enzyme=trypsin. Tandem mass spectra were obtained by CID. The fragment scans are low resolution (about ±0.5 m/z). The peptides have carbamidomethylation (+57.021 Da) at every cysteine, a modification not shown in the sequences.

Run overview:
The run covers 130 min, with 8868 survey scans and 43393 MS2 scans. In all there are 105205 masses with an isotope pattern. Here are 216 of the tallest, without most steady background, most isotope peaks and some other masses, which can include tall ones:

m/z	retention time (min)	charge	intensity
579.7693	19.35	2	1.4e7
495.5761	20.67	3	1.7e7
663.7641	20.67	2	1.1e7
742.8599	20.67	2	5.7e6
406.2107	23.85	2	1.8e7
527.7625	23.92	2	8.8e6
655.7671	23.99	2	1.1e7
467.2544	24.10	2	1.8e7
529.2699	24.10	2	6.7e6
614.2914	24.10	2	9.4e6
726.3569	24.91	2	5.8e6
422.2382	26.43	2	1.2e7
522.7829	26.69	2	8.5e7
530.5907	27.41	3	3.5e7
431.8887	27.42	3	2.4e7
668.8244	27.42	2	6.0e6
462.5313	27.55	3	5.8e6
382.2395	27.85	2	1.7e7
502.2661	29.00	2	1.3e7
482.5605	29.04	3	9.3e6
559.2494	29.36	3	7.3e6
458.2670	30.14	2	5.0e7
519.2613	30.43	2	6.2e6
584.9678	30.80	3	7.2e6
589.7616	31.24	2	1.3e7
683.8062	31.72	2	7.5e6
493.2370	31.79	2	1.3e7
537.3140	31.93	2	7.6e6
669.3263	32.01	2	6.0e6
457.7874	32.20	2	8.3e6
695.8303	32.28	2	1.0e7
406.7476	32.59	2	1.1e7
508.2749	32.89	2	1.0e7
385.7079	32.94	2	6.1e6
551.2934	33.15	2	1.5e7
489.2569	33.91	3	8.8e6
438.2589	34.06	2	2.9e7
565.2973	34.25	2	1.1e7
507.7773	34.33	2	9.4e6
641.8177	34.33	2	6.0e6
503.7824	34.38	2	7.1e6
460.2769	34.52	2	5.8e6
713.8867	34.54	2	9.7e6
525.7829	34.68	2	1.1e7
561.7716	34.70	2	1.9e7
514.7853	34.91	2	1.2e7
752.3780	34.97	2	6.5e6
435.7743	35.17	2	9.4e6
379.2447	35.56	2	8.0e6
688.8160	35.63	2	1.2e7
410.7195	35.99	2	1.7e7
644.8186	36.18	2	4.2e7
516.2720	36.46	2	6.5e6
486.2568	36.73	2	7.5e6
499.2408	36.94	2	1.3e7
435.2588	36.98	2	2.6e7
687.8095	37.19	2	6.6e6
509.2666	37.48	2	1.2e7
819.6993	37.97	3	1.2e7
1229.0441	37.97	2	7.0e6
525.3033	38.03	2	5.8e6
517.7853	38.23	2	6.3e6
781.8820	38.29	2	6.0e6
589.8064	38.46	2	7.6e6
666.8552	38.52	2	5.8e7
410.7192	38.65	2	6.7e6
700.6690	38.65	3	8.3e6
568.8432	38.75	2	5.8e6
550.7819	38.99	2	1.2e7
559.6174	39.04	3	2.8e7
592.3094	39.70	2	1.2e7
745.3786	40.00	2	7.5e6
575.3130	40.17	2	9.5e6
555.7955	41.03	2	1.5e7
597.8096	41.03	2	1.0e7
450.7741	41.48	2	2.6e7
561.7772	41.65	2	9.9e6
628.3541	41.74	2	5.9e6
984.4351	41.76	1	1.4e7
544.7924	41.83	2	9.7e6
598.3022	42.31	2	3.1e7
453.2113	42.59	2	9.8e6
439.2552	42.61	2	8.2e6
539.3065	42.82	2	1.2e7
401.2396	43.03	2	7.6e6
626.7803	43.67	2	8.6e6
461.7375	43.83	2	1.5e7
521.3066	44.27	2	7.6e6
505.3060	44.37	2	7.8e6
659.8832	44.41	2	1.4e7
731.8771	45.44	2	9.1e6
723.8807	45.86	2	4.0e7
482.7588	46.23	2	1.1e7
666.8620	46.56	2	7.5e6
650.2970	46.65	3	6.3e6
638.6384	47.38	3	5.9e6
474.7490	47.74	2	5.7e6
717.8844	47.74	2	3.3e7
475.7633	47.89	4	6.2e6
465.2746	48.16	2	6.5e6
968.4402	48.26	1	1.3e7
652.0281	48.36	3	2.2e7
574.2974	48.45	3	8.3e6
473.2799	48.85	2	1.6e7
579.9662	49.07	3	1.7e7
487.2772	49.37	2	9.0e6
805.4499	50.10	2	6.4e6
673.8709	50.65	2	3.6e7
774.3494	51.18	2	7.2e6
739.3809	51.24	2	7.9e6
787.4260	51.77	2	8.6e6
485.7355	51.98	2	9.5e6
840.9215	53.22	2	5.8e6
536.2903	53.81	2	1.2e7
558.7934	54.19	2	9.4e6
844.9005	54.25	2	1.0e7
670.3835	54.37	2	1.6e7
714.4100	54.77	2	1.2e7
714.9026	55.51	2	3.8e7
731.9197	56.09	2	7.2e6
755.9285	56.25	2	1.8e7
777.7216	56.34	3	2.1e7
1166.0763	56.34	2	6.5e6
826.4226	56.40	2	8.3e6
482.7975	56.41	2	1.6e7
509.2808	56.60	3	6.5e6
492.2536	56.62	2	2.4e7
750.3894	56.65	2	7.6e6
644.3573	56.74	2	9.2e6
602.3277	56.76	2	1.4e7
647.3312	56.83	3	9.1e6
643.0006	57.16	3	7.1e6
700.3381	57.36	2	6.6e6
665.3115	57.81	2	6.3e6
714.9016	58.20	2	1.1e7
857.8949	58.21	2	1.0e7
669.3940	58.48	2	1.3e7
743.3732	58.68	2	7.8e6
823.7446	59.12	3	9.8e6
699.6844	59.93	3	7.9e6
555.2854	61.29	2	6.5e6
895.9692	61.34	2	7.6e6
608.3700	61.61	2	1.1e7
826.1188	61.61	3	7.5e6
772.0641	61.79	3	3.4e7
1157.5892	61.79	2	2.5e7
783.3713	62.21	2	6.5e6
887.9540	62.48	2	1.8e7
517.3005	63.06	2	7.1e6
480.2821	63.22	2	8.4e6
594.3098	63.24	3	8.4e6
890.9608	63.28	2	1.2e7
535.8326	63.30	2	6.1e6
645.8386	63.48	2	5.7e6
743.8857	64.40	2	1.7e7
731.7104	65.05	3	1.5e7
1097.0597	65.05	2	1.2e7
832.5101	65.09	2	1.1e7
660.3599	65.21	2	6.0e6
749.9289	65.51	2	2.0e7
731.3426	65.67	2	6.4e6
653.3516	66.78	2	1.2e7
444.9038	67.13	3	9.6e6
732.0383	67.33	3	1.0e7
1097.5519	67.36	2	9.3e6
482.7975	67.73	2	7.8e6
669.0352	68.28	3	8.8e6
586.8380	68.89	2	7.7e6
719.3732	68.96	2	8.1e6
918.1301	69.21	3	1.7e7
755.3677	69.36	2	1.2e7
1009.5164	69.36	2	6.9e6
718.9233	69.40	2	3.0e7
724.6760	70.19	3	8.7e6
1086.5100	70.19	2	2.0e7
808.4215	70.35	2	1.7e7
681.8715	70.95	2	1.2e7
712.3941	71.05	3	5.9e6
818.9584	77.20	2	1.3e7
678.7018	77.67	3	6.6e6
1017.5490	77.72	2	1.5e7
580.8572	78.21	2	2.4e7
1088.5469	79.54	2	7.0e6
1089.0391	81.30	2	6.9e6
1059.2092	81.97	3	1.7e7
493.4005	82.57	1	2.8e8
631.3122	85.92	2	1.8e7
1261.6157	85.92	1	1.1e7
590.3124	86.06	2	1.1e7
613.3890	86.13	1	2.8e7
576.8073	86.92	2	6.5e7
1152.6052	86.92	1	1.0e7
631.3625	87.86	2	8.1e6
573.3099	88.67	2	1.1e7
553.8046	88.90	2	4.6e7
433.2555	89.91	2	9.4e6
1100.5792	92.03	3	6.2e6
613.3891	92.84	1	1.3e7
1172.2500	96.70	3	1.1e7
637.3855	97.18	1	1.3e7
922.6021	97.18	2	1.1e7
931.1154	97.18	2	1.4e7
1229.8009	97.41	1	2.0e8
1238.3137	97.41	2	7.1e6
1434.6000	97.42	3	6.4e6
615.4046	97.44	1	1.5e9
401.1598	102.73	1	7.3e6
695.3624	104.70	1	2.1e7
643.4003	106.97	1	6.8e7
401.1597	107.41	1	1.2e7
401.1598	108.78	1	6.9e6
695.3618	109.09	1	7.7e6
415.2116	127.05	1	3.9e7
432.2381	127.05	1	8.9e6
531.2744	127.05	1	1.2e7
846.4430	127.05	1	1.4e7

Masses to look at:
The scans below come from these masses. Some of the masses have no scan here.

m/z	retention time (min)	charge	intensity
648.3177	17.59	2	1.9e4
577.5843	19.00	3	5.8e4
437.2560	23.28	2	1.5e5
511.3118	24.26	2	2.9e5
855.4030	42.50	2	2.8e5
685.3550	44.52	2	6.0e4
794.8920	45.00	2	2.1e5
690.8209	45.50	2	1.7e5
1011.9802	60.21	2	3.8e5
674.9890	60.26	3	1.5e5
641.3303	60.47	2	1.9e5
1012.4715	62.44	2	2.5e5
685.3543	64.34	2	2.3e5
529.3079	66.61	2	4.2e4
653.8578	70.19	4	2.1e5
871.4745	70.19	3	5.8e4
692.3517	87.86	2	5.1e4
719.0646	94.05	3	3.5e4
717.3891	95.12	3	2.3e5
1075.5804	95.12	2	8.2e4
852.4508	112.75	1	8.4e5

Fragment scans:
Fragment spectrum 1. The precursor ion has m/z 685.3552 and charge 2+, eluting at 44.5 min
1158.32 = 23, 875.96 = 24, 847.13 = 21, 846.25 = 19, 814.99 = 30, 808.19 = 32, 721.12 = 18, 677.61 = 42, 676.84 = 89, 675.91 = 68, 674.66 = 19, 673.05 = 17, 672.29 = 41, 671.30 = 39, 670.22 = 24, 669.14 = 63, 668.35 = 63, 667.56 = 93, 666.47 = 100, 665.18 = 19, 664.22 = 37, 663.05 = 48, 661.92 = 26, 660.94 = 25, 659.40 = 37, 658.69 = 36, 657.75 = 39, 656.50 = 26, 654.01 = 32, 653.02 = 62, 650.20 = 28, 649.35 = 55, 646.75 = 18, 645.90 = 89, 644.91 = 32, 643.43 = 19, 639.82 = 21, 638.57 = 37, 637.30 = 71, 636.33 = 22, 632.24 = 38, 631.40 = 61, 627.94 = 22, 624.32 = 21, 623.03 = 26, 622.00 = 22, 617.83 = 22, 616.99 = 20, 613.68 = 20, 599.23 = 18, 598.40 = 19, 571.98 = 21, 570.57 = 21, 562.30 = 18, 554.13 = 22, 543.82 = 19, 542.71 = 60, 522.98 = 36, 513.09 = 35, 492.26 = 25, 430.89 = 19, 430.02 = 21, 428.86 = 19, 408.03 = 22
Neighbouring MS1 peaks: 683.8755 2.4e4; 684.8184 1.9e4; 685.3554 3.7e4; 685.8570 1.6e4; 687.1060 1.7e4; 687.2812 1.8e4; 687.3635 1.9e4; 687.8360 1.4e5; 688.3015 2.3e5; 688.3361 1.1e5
Annotation: y3 at 408.03; y4 at 522.98; y7 at 808.19; b5 at 562.30; b6 at 649.35; b6 iso1 at 650.20
Candidates, best first:
* IVTTFSVVDNM(+15.99)K, probability 90%

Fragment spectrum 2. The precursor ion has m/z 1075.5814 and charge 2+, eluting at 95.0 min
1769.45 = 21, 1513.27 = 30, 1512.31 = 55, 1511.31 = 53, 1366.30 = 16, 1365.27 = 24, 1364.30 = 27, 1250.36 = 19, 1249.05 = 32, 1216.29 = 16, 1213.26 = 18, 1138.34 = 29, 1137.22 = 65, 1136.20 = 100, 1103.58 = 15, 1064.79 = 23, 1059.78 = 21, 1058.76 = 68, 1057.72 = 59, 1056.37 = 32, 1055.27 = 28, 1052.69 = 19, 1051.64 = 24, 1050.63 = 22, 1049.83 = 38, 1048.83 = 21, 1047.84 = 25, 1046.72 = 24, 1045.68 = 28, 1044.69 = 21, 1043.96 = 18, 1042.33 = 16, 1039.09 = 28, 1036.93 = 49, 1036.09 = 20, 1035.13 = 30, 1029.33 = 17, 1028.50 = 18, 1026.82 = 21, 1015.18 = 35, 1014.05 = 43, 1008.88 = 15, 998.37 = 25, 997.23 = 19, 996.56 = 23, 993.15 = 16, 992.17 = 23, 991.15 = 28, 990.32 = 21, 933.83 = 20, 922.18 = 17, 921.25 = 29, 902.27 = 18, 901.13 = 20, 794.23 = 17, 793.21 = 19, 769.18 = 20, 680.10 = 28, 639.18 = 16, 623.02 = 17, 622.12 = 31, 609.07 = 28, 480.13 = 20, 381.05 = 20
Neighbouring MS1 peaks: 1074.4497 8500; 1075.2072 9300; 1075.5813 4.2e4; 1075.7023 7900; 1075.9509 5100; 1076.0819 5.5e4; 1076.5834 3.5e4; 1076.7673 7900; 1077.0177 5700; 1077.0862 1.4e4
Annotation: y3 at 381.05; y4 at 480.13; y5 at 609.07; y6 at 680.10; y7 at 793.21; y8 at 921.25; y11 at 1136.20; y13 at 1364.30; y14 at 1511.31; y18++ at 933.83; y19++ at 990.32; b7 at 639.18; b9 at 901.13; b7-NH3 at 622.12; b8-NH3 at 769.18; b10-NH3 at 997.23; b7-NH3 iso1 at 623.02; y8 iso1 at 922.18; y11 iso1 at 1137.22; y13 iso1 at 1365.27; y14 iso1 at 1512.31
Candidates, best first:
* GILAGNIFDLGSAQLAEVFSK, probability 99%

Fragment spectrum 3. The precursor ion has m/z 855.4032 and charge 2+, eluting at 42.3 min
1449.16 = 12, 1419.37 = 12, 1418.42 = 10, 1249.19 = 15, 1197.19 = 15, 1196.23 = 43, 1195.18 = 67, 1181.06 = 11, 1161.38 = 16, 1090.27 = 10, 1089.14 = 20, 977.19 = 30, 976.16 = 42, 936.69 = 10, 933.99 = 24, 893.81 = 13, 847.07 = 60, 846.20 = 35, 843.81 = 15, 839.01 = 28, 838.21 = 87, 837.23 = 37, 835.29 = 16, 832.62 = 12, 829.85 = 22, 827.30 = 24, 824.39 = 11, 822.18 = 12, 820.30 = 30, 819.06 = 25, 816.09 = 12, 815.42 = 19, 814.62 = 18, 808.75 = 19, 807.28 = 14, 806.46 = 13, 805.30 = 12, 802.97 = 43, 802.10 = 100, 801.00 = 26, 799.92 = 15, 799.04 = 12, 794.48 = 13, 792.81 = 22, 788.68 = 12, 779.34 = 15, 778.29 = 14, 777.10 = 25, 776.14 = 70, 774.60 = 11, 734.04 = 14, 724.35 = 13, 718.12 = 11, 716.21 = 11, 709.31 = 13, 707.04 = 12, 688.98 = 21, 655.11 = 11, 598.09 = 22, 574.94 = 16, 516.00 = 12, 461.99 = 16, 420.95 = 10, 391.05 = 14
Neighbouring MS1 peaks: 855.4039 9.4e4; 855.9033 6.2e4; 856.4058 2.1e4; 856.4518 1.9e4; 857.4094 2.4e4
Annotation: y3 at 391.05; y4 at 461.99; y5 at 574.94; y6 at 688.98; y7 at 776.14; y8 at 847.07; y9 at 976.16; y10 at 1089.14; y13 at 1418.42; b3 at 420.95; b6 at 734.04; b8 at 933.99; p-H2O++ at 846.20; y7 iso1 at 777.10; y9 iso1 at 977.19; y10 iso1 at 1090.27
Candidates, best first:
* YQEEALEASNLAESR, probability 99%

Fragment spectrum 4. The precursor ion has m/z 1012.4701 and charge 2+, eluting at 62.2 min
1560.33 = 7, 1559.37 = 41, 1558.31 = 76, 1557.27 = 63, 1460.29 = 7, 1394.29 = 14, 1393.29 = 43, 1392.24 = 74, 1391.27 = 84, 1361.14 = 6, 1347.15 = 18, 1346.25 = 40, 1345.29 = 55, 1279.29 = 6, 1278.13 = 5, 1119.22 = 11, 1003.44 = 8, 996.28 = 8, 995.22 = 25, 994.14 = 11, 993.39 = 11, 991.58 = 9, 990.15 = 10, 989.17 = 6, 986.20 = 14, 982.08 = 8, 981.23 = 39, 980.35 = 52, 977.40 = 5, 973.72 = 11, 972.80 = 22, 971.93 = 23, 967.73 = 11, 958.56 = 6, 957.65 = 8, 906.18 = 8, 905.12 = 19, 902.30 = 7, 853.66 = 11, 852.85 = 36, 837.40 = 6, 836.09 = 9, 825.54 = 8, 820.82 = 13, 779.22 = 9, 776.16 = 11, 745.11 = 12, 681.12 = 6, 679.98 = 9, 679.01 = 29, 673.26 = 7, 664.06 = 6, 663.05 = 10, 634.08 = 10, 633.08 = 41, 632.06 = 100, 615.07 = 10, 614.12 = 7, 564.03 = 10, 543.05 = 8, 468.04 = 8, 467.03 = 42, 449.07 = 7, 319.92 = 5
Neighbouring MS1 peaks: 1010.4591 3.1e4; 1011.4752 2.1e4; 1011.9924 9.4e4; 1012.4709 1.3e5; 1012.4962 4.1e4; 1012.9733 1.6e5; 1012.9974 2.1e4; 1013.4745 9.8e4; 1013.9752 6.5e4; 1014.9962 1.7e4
Annotation: y6 at 663.05; y12 at 1345.29; y12++ at 673.26; y14 at 1557.27; y14++ at 779.22; y15++ at 852.85; y16++ at 902.30; b3 at 319.92; b4 at 467.03; b6 at 679.01; b12 at 1361.14; b9-NH3 at 989.17; y5 or b5 at 564.03; y7 or b7 at 776.16; b8 or y8 at 905.12; b10 or y10 at 1119.22; p-H2O++ at 1003.44; b4 iso1 at 468.04; b6 iso1 at 679.98; y12 iso1 at 1346.25
Candidates, best first:
* YGVM(+15.99)PDPETLEIVN(+0.98)CAAK, probability 95%

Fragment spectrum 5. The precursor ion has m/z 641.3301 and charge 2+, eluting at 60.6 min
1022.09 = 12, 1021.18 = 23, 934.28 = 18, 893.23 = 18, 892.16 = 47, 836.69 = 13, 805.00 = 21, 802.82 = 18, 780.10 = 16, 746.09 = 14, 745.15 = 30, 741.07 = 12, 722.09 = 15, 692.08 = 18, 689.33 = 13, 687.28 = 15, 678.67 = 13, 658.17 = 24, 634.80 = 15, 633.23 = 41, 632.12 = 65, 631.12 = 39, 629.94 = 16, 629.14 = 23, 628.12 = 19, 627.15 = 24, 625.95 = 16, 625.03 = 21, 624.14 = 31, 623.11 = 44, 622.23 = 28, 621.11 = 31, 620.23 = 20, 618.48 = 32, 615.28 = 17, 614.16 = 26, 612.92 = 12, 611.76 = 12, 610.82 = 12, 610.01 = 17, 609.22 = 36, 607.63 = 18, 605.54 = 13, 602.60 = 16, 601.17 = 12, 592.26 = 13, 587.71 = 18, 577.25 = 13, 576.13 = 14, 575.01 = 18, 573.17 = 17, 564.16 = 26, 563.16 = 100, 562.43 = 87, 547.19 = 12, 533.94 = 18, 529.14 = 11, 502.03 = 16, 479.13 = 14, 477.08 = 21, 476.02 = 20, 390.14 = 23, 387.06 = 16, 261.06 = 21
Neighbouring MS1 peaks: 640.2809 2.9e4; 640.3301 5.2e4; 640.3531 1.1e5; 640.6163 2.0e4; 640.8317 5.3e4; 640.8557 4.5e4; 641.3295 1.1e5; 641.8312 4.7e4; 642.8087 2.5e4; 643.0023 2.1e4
Annotation: y3 at 387.06; y4 at 502.03; y5 at 601.17; y6 at 658.17; y7 at 745.15; y8 at 892.16; y9 at 1021.18; b2 at 261.06; b3 at 390.14; b7 at 780.10; p-H2O++ at 632.12; y7 iso1 at 746.09; y8 iso1 at 893.23; y9 iso1 at 1022.09
Candidates, best first:
* M(+15.99)LEFSGVDVLR, probability 99%

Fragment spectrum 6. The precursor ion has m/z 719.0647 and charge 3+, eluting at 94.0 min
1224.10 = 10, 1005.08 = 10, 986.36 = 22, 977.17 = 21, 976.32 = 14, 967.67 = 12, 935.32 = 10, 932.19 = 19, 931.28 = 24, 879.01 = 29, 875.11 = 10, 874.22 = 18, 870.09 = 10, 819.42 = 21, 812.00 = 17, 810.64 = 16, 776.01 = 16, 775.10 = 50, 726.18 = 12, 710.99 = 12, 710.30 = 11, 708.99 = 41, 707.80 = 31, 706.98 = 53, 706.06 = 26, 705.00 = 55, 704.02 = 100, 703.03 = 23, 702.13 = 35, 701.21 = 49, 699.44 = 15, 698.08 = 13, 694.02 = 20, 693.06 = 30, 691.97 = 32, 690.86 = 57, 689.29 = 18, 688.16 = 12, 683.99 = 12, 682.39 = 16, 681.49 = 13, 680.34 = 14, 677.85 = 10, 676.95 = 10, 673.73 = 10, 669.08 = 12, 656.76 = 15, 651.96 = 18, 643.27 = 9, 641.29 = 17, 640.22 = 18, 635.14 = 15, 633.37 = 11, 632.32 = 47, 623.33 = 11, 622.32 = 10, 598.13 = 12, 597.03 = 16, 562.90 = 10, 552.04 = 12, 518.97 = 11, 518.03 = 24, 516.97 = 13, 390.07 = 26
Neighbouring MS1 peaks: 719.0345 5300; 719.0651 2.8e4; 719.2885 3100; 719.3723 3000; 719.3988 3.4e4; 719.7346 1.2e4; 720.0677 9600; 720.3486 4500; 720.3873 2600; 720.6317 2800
Annotation: y4 at 390.07; y5 at 518.03; y6 at 704.02; y7 at 775.10; y8 at 874.22; y9 at 931.28; y18++ at 879.01; y19++ at 935.32; y20++ at 986.36; b7 at 640.22; b15++ at 690.86; b16++ at 726.18; b17++ at 819.42; b20++ at 976.32; b21++ at 1005.08; b14-H2O++ at 632.32; y6 iso1 at 705.00; y7 iso1 at 776.01; y8 iso1 at 875.11
Candidates, best first:
* LATLGAIAVEALTGVAWQDAGK, probability 99%

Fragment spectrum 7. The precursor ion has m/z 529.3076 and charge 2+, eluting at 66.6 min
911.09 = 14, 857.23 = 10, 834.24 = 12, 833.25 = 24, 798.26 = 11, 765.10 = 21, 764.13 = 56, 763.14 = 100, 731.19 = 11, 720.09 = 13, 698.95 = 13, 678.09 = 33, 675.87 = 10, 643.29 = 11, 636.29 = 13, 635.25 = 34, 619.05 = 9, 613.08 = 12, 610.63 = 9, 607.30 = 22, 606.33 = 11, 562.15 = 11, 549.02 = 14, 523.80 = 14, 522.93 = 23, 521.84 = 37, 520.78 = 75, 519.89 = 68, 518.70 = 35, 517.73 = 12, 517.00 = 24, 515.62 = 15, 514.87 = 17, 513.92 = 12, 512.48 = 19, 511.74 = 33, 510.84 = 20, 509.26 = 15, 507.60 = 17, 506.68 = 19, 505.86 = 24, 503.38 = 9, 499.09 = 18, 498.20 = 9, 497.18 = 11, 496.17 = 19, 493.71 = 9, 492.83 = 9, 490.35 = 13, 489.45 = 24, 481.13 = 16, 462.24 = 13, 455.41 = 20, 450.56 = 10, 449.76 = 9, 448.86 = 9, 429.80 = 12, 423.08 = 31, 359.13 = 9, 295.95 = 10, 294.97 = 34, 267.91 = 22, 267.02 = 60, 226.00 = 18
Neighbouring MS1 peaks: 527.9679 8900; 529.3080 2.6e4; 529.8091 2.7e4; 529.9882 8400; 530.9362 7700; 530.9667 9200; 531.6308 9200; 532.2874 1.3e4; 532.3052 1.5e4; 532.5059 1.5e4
Annotation: y3 at 359.13; y5 at 635.25; y6 at 763.14; b2 at 294.97; b3 at 423.08; b6 at 798.26; a2 at 267.02; p-H2O++ at 519.89; y5 iso1 at 636.29; y6 iso1 at 764.13
Candidates, best first:
* FFQLYVLK, probability 98%

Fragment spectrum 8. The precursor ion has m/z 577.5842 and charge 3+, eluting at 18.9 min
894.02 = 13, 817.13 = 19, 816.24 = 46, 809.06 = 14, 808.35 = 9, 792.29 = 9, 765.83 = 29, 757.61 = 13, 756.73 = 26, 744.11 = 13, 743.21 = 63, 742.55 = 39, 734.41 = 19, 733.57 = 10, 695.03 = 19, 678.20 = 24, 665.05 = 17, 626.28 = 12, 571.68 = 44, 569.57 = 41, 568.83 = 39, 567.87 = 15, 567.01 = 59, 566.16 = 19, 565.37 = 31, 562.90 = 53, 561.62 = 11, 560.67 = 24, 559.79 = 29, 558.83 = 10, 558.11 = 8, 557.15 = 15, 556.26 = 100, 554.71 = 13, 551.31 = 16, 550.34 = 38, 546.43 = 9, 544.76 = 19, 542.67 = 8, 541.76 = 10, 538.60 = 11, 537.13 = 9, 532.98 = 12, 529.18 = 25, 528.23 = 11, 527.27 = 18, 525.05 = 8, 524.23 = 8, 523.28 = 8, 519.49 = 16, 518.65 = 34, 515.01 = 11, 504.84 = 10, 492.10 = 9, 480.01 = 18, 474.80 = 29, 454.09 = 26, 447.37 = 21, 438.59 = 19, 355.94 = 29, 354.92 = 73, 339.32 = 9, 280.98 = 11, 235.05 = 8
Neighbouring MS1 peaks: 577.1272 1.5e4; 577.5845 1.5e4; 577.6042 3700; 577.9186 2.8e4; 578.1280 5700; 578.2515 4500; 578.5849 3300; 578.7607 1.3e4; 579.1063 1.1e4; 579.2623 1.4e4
Annotation: y5 at 567.01; y12++ at 743.21; y13++ at 816.24; b6 at 792.29; b8++ at 518.65; b10++ at 626.28; y11++ or y6-NH3 at 678.20; p-H2O+++ at 571.68; y5 iso1 at 567.87
Candidates, best first:
* VM(+15.99)ERPYDEQSGM(+15.99)EK, probability 99%

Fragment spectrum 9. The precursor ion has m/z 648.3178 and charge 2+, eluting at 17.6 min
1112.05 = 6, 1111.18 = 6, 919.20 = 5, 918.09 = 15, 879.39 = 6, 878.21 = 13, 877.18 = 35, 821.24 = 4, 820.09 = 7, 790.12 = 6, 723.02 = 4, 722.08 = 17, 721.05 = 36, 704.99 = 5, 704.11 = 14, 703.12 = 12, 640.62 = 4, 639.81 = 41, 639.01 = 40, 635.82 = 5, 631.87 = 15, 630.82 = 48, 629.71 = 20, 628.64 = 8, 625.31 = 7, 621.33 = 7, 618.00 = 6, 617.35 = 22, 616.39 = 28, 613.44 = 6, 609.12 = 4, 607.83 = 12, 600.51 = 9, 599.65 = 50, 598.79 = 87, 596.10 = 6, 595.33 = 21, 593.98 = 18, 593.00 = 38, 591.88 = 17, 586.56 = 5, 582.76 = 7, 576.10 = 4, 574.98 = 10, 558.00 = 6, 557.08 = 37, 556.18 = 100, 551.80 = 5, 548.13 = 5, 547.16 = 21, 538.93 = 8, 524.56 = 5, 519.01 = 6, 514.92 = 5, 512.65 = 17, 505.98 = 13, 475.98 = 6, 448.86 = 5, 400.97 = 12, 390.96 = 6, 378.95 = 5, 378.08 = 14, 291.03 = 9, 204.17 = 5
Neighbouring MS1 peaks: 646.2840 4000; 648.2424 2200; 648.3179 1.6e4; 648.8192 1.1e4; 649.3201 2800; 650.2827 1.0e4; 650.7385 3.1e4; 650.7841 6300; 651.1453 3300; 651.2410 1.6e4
Annotation: y3 at 291.03; y4 at 378.08; y5 at 448.86; y6 at 505.98; y7 at 593.00; y8 at 721.05; y9 at 820.09; y10 at 877.18; y11++ at 512.65; y12 at 1111.18; y12++ at 556.18; y13++ at 591.88; b5 at 475.98; b6 at 574.98; b7 at 703.12; b8 at 790.12; b10 at 918.09; y8-NH3 at 704.11; b4-H2O at 400.97; a4 at 390.96; a6 or y12-H2O++ at 547.16; p-H2O++ at 639.01; y4 iso1 at 378.95; y7 iso1 at 593.98; y8-NH3 iso1 at 704.99; y8 iso1 at 722.08; y9 iso1 at 821.24; y10 iso1 at 878.21; b10 iso1 at 919.20
Candidates, best first:
* LASM(+15.99)GVQSGASSGK, probability 99%

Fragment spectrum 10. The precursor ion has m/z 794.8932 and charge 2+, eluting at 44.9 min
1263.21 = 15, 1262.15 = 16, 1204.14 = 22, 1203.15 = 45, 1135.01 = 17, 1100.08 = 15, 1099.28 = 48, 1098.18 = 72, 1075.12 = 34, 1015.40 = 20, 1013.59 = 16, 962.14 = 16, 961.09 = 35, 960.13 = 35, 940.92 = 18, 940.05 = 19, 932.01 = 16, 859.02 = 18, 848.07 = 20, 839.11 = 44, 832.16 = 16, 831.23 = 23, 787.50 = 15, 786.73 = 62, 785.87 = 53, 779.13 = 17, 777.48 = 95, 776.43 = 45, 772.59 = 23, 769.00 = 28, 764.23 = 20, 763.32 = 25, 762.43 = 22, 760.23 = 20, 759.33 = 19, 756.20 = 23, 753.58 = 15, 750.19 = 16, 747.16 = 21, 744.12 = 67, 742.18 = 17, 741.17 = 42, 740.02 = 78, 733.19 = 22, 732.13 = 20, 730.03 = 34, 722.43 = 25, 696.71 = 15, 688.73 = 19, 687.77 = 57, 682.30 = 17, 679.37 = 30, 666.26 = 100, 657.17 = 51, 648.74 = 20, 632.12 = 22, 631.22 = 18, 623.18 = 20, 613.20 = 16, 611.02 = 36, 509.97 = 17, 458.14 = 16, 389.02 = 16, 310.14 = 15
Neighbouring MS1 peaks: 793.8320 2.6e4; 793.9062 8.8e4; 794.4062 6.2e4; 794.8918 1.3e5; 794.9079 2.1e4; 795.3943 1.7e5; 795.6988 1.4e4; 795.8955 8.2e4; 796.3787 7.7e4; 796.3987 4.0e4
Annotation: y4 at 509.97; y5 at 611.02; y6 at 740.02; y7 at 839.11; y8 at 940.05; y10 at 1098.18; y12++ at 687.77; b7 at 750.19; b7-H2O at 732.13; b8-H2O at 831.23; b6-H2O or y11++ at 631.22; p-H2O++ at 785.87; y6 iso1 at 741.17; y10 iso1 at 1099.28
Candidates, best first:
* ITLYGTTVETTDM(+15.99)K, probability 99%

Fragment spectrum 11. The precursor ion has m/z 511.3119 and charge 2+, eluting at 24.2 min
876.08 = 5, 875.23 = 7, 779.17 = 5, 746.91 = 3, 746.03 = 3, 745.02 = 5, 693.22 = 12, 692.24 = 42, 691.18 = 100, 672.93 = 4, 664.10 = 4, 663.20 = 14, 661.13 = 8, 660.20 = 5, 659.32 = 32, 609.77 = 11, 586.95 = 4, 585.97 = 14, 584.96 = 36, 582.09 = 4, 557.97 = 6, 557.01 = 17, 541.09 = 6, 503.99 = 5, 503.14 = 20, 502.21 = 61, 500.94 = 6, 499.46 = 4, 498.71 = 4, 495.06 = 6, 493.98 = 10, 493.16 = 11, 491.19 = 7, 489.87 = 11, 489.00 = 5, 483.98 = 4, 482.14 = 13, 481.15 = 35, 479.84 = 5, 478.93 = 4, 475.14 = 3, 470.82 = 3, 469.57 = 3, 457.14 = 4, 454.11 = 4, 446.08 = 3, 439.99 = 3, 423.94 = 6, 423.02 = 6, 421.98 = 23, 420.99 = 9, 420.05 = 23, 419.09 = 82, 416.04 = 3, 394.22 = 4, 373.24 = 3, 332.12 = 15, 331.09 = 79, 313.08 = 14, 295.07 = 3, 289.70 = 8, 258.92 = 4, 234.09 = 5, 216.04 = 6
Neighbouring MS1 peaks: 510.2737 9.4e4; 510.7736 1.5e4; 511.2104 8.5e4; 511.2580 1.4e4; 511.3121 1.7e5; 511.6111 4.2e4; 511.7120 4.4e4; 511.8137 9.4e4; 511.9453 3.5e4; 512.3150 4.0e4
Annotation: nothing assigned
Candidates, best first: unassigned

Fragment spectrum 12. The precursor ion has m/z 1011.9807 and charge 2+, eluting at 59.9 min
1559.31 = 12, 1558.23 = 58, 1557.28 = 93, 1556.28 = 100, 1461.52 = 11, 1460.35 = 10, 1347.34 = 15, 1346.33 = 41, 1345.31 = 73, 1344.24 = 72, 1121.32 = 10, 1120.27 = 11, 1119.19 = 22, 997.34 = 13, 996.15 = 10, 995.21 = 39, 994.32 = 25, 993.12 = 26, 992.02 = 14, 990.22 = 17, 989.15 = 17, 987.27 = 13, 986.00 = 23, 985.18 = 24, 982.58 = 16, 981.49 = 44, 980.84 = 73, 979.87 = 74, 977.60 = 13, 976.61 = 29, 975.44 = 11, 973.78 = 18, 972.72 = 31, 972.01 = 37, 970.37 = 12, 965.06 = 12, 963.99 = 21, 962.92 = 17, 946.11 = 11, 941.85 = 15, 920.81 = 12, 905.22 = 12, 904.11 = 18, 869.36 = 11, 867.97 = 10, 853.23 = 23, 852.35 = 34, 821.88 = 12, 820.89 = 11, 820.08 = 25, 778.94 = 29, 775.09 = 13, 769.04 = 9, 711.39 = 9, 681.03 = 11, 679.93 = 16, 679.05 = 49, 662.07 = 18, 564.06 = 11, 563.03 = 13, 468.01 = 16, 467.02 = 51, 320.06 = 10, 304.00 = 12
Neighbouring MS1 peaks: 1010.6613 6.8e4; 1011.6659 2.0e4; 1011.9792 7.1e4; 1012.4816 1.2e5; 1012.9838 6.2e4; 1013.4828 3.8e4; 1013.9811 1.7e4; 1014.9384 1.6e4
Against scan 4, the neutral mass is about 0.98 Da lighter. Recurring here: that scan's b3, b4, b6, y14++ and y15++.
Annotation: y5 at 563.03; y6 at 662.07; y7 at 775.09; y8 at 904.11; y12 at 1344.24; y14 at 1556.28; y14++ at 778.94; y15++ at 852.35; b3 at 320.06; b4 at 467.02; b6 at 679.05; b10 at 1119.19; b13 at 1460.35; b4 iso1 at 468.01; b6 iso1 at 679.93; b10 iso1 at 1120.27; y12 iso1 at 1345.31; b13 iso1 at 1461.52; y14 iso1 at 1557.28
Candidates, best first:
* YGVM(+15.99)PDPETLEIVNCAAK, probability 99%

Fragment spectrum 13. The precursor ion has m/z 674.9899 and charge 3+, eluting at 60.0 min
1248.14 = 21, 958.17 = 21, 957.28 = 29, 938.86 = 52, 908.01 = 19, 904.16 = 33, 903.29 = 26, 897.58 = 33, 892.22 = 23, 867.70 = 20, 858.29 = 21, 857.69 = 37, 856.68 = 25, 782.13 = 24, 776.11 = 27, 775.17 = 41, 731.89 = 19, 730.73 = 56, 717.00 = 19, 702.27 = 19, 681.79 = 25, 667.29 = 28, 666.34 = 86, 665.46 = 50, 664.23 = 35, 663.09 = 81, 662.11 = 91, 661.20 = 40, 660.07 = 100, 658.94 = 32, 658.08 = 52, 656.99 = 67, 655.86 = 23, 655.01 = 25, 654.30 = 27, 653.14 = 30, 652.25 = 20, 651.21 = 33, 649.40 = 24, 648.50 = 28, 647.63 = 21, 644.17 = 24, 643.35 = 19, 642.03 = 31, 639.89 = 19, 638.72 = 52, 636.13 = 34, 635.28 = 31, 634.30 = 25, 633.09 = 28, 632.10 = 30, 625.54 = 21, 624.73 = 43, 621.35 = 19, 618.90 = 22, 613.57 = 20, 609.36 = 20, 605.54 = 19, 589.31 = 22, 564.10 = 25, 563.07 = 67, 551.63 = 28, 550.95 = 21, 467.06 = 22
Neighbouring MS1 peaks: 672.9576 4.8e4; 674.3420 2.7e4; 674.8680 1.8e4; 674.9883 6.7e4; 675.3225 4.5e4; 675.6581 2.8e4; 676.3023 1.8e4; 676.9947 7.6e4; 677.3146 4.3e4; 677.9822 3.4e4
Same neutral mass as scan 12, in a different charge state and at about the same time. The peaks in common include scan 12's b4, y5, y6, y7 and y8.
Annotation: y5 at 563.07; y6 at 662.11; y7 at 775.17; y8 at 904.16; b4 at 467.06; b15++ at 867.70; b16++ at 903.29; b17++ at 938.86; y6-H2O at 644.17; b11++ or y11++ at 624.73; b13++ or y13++ at 730.73
Candidates, best first:
* YGVM(+15.99)PDPETLEIVNCAAK, probability 90%

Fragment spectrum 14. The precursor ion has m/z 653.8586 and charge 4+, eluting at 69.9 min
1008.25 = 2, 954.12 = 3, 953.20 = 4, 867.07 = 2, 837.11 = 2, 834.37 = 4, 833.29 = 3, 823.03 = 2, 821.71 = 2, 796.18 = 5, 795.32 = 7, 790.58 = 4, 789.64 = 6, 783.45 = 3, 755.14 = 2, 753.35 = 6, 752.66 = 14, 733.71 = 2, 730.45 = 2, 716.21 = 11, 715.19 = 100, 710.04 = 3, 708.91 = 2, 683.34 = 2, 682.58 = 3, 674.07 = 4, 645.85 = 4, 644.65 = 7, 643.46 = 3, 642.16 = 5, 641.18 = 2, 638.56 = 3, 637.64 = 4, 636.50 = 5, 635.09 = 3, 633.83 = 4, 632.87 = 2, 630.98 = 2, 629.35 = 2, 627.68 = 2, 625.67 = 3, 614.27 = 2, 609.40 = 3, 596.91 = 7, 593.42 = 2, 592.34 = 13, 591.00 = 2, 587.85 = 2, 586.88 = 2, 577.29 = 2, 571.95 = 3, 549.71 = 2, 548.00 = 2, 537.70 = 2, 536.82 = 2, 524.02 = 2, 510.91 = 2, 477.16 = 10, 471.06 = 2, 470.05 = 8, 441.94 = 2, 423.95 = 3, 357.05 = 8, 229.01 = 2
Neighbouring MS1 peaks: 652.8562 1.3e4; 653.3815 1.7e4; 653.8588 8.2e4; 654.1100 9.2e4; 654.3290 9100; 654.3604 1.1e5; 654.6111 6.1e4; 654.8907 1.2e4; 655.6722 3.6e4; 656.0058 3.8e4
Annotation: y9 at 953.20; y9++ at 477.16; y12++ at 633.83; y14++ at 733.71; y20+++ at 715.19; y21+++ at 752.66; b3 at 357.05; b4 at 470.05; b13++ at 730.45; b4 iso1 at 471.06; y9 iso1 at 954.12
Candidates, best first:
* LDQLPPFHVVAELTVPTAAHLSEK, probability 99%

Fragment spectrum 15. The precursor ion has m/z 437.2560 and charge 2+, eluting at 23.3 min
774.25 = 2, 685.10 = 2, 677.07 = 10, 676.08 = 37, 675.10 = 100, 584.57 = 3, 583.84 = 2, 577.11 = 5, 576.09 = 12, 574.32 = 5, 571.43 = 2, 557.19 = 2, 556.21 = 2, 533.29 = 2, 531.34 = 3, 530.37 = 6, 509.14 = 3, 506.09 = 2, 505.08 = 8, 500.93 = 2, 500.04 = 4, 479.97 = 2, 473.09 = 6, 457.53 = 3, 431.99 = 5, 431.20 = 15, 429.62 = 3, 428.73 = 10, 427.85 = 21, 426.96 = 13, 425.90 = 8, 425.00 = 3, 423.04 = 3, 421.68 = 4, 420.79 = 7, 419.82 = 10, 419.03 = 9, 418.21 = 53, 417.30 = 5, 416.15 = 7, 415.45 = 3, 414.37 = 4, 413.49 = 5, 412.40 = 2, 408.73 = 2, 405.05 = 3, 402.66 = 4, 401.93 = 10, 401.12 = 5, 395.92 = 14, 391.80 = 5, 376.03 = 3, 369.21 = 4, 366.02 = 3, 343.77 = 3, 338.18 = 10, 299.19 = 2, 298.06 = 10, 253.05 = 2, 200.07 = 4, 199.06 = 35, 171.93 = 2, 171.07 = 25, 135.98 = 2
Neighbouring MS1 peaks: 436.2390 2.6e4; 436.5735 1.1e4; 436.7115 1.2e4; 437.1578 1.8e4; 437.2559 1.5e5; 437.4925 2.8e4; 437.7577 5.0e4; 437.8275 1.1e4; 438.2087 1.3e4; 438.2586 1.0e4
Annotation: y4 at 418.21; y5 at 505.08; y6 at 576.09; y7 at 675.10; y7++ at 338.18; b2 at 199.06; b3 at 298.06; b4 at 369.21; y4-NH3 at 401.12; a2 at 171.07; y4 iso1 at 419.03; y5 iso1 at 506.09; y6 iso1 at 577.11; y7 iso1 at 676.08
Candidates, best first:
* VVVASVGDK, probability 95%

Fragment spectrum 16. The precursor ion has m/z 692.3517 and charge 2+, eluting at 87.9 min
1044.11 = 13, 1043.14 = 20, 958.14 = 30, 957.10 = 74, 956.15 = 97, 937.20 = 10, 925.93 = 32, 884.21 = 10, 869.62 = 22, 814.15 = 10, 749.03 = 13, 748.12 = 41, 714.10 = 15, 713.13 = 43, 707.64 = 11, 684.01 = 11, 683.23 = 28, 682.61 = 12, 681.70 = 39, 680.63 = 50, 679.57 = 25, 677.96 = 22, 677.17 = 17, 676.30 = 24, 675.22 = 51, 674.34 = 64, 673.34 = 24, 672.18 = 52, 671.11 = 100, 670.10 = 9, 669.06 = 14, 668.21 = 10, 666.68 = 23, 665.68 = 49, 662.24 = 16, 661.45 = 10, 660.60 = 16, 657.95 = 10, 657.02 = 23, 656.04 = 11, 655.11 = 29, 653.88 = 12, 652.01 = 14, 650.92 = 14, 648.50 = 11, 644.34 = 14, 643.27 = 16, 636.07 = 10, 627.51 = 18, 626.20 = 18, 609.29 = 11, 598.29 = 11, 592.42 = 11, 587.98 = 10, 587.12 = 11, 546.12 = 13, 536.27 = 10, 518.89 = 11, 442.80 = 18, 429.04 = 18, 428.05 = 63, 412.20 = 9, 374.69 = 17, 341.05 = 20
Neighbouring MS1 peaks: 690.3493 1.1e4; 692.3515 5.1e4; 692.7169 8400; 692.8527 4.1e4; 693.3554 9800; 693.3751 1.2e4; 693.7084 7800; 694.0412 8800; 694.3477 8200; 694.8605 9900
Annotation: nothing assigned
Candidates, best first: no reliable match

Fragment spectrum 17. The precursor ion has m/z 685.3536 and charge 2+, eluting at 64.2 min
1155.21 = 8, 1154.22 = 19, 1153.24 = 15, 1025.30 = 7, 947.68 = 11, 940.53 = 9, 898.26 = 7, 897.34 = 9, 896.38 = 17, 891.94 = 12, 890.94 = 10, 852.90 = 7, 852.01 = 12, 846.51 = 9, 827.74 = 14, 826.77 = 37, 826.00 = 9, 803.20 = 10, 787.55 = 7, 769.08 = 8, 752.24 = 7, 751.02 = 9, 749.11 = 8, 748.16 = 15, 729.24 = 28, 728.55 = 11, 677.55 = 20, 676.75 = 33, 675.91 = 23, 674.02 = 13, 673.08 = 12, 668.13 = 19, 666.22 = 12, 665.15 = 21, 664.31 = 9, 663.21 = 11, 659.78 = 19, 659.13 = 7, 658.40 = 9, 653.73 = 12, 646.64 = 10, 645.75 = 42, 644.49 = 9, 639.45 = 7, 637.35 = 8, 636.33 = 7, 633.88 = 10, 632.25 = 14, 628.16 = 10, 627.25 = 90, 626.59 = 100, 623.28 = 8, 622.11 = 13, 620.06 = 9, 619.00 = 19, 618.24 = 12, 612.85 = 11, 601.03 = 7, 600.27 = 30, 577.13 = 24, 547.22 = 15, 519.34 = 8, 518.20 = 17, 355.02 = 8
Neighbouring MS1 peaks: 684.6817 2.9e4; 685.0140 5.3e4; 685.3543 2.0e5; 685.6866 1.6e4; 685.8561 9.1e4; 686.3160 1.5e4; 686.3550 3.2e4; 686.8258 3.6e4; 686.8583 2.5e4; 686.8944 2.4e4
Annotation: y5 at 622.11; y6 at 751.02; y7 at 852.01; b3 at 355.02; b4 at 518.20; b5 at 619.00; b6 at 748.16; b8 at 1025.30; b9 at 1153.24; b4 iso1 at 519.34; b5 iso1 at 620.06; b6 iso1 at 749.11; y7 iso1 at 852.90
Candidates, best first:
* IQLYTENYQVV, probability 90%

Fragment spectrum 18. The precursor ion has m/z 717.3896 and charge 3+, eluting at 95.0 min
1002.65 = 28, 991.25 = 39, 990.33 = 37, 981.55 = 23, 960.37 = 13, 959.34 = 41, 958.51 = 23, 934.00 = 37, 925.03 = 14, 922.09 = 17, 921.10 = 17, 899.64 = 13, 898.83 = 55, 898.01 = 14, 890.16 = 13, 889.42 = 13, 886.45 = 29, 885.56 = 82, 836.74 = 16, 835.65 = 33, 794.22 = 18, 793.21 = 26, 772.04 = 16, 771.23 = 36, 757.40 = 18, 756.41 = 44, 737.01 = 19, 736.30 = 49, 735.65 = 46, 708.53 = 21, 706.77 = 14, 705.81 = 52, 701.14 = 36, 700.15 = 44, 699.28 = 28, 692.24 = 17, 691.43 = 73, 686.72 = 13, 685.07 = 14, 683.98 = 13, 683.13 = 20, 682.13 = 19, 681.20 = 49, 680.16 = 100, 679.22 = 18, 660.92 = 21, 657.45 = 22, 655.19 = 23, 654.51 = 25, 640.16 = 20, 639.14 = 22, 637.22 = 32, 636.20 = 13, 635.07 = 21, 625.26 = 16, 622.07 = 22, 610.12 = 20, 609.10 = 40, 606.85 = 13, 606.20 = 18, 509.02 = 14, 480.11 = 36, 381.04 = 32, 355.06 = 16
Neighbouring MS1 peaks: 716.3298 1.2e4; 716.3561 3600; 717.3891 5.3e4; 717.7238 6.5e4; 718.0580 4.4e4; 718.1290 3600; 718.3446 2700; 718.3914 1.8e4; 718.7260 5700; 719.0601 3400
Same neutral mass as scan 2, in a different charge state and at about the same time. Shared peaks include that scan's b7, y3, y4, y5, y6, y7, y18++ and y19++.
Annotation: y3 at 381.04; y4 at 480.11; y5 at 609.10; y6 at 680.16; y7 at 793.21; y12++ at 625.26; y14++ at 756.41; y17++ at 898.83; y18++ at 934.00; y19++ at 990.33; b4 at 355.06; b7 at 639.14; b14++ at 679.22; b15++ at 736.30; b16++ at 771.23; b17++ at 835.65; b18++ at 885.56; b19++ at 959.34; b20++ at 1002.65; b13-H2O++ at 606.20; y5 iso1 at 610.12; y6 iso1 at 681.20
Candidates, best first:
* GILAGNIFDLGSAQLAEVFSK, probability 99%

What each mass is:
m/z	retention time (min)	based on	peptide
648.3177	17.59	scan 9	LASM(+15.99)GVQSGASSGK
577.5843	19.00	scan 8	VM(+15.99)ERPYDEQSGM(+15.99)EK
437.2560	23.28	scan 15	VVVASVGDK
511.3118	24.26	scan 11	unknown
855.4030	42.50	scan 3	YQEEALEASNLAESR
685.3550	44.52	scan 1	IVTTFSVVDNM(+15.99)K
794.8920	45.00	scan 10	ITLYGTTVETTDM(+15.99)K
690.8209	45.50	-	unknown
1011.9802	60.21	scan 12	YGVM(+15.99)PDPETLEIVNCAAK
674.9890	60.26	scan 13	YGVM(+15.99)PDPETLEIVNCAAK
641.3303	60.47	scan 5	M(+15.99)LEFSGVDVLR
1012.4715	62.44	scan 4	YGVM(+15.99)PDPETLEIVN(+0.98)CAAK
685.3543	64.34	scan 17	IQLYTENYQVV
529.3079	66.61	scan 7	FFQLYVLK
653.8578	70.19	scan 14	LDQLPPFHVVAELTVPTAAHLSEK
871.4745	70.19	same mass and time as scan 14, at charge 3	LDQLPPFHVVAELTVPTAAHLSEK
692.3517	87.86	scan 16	unknown
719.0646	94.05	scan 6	LATLGAIAVEALTGVAWQDAGK
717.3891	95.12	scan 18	GILAGNIFDLGSAQLAEVFSK
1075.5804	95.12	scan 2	GILAGNIFDLGSAQLAEVFSK
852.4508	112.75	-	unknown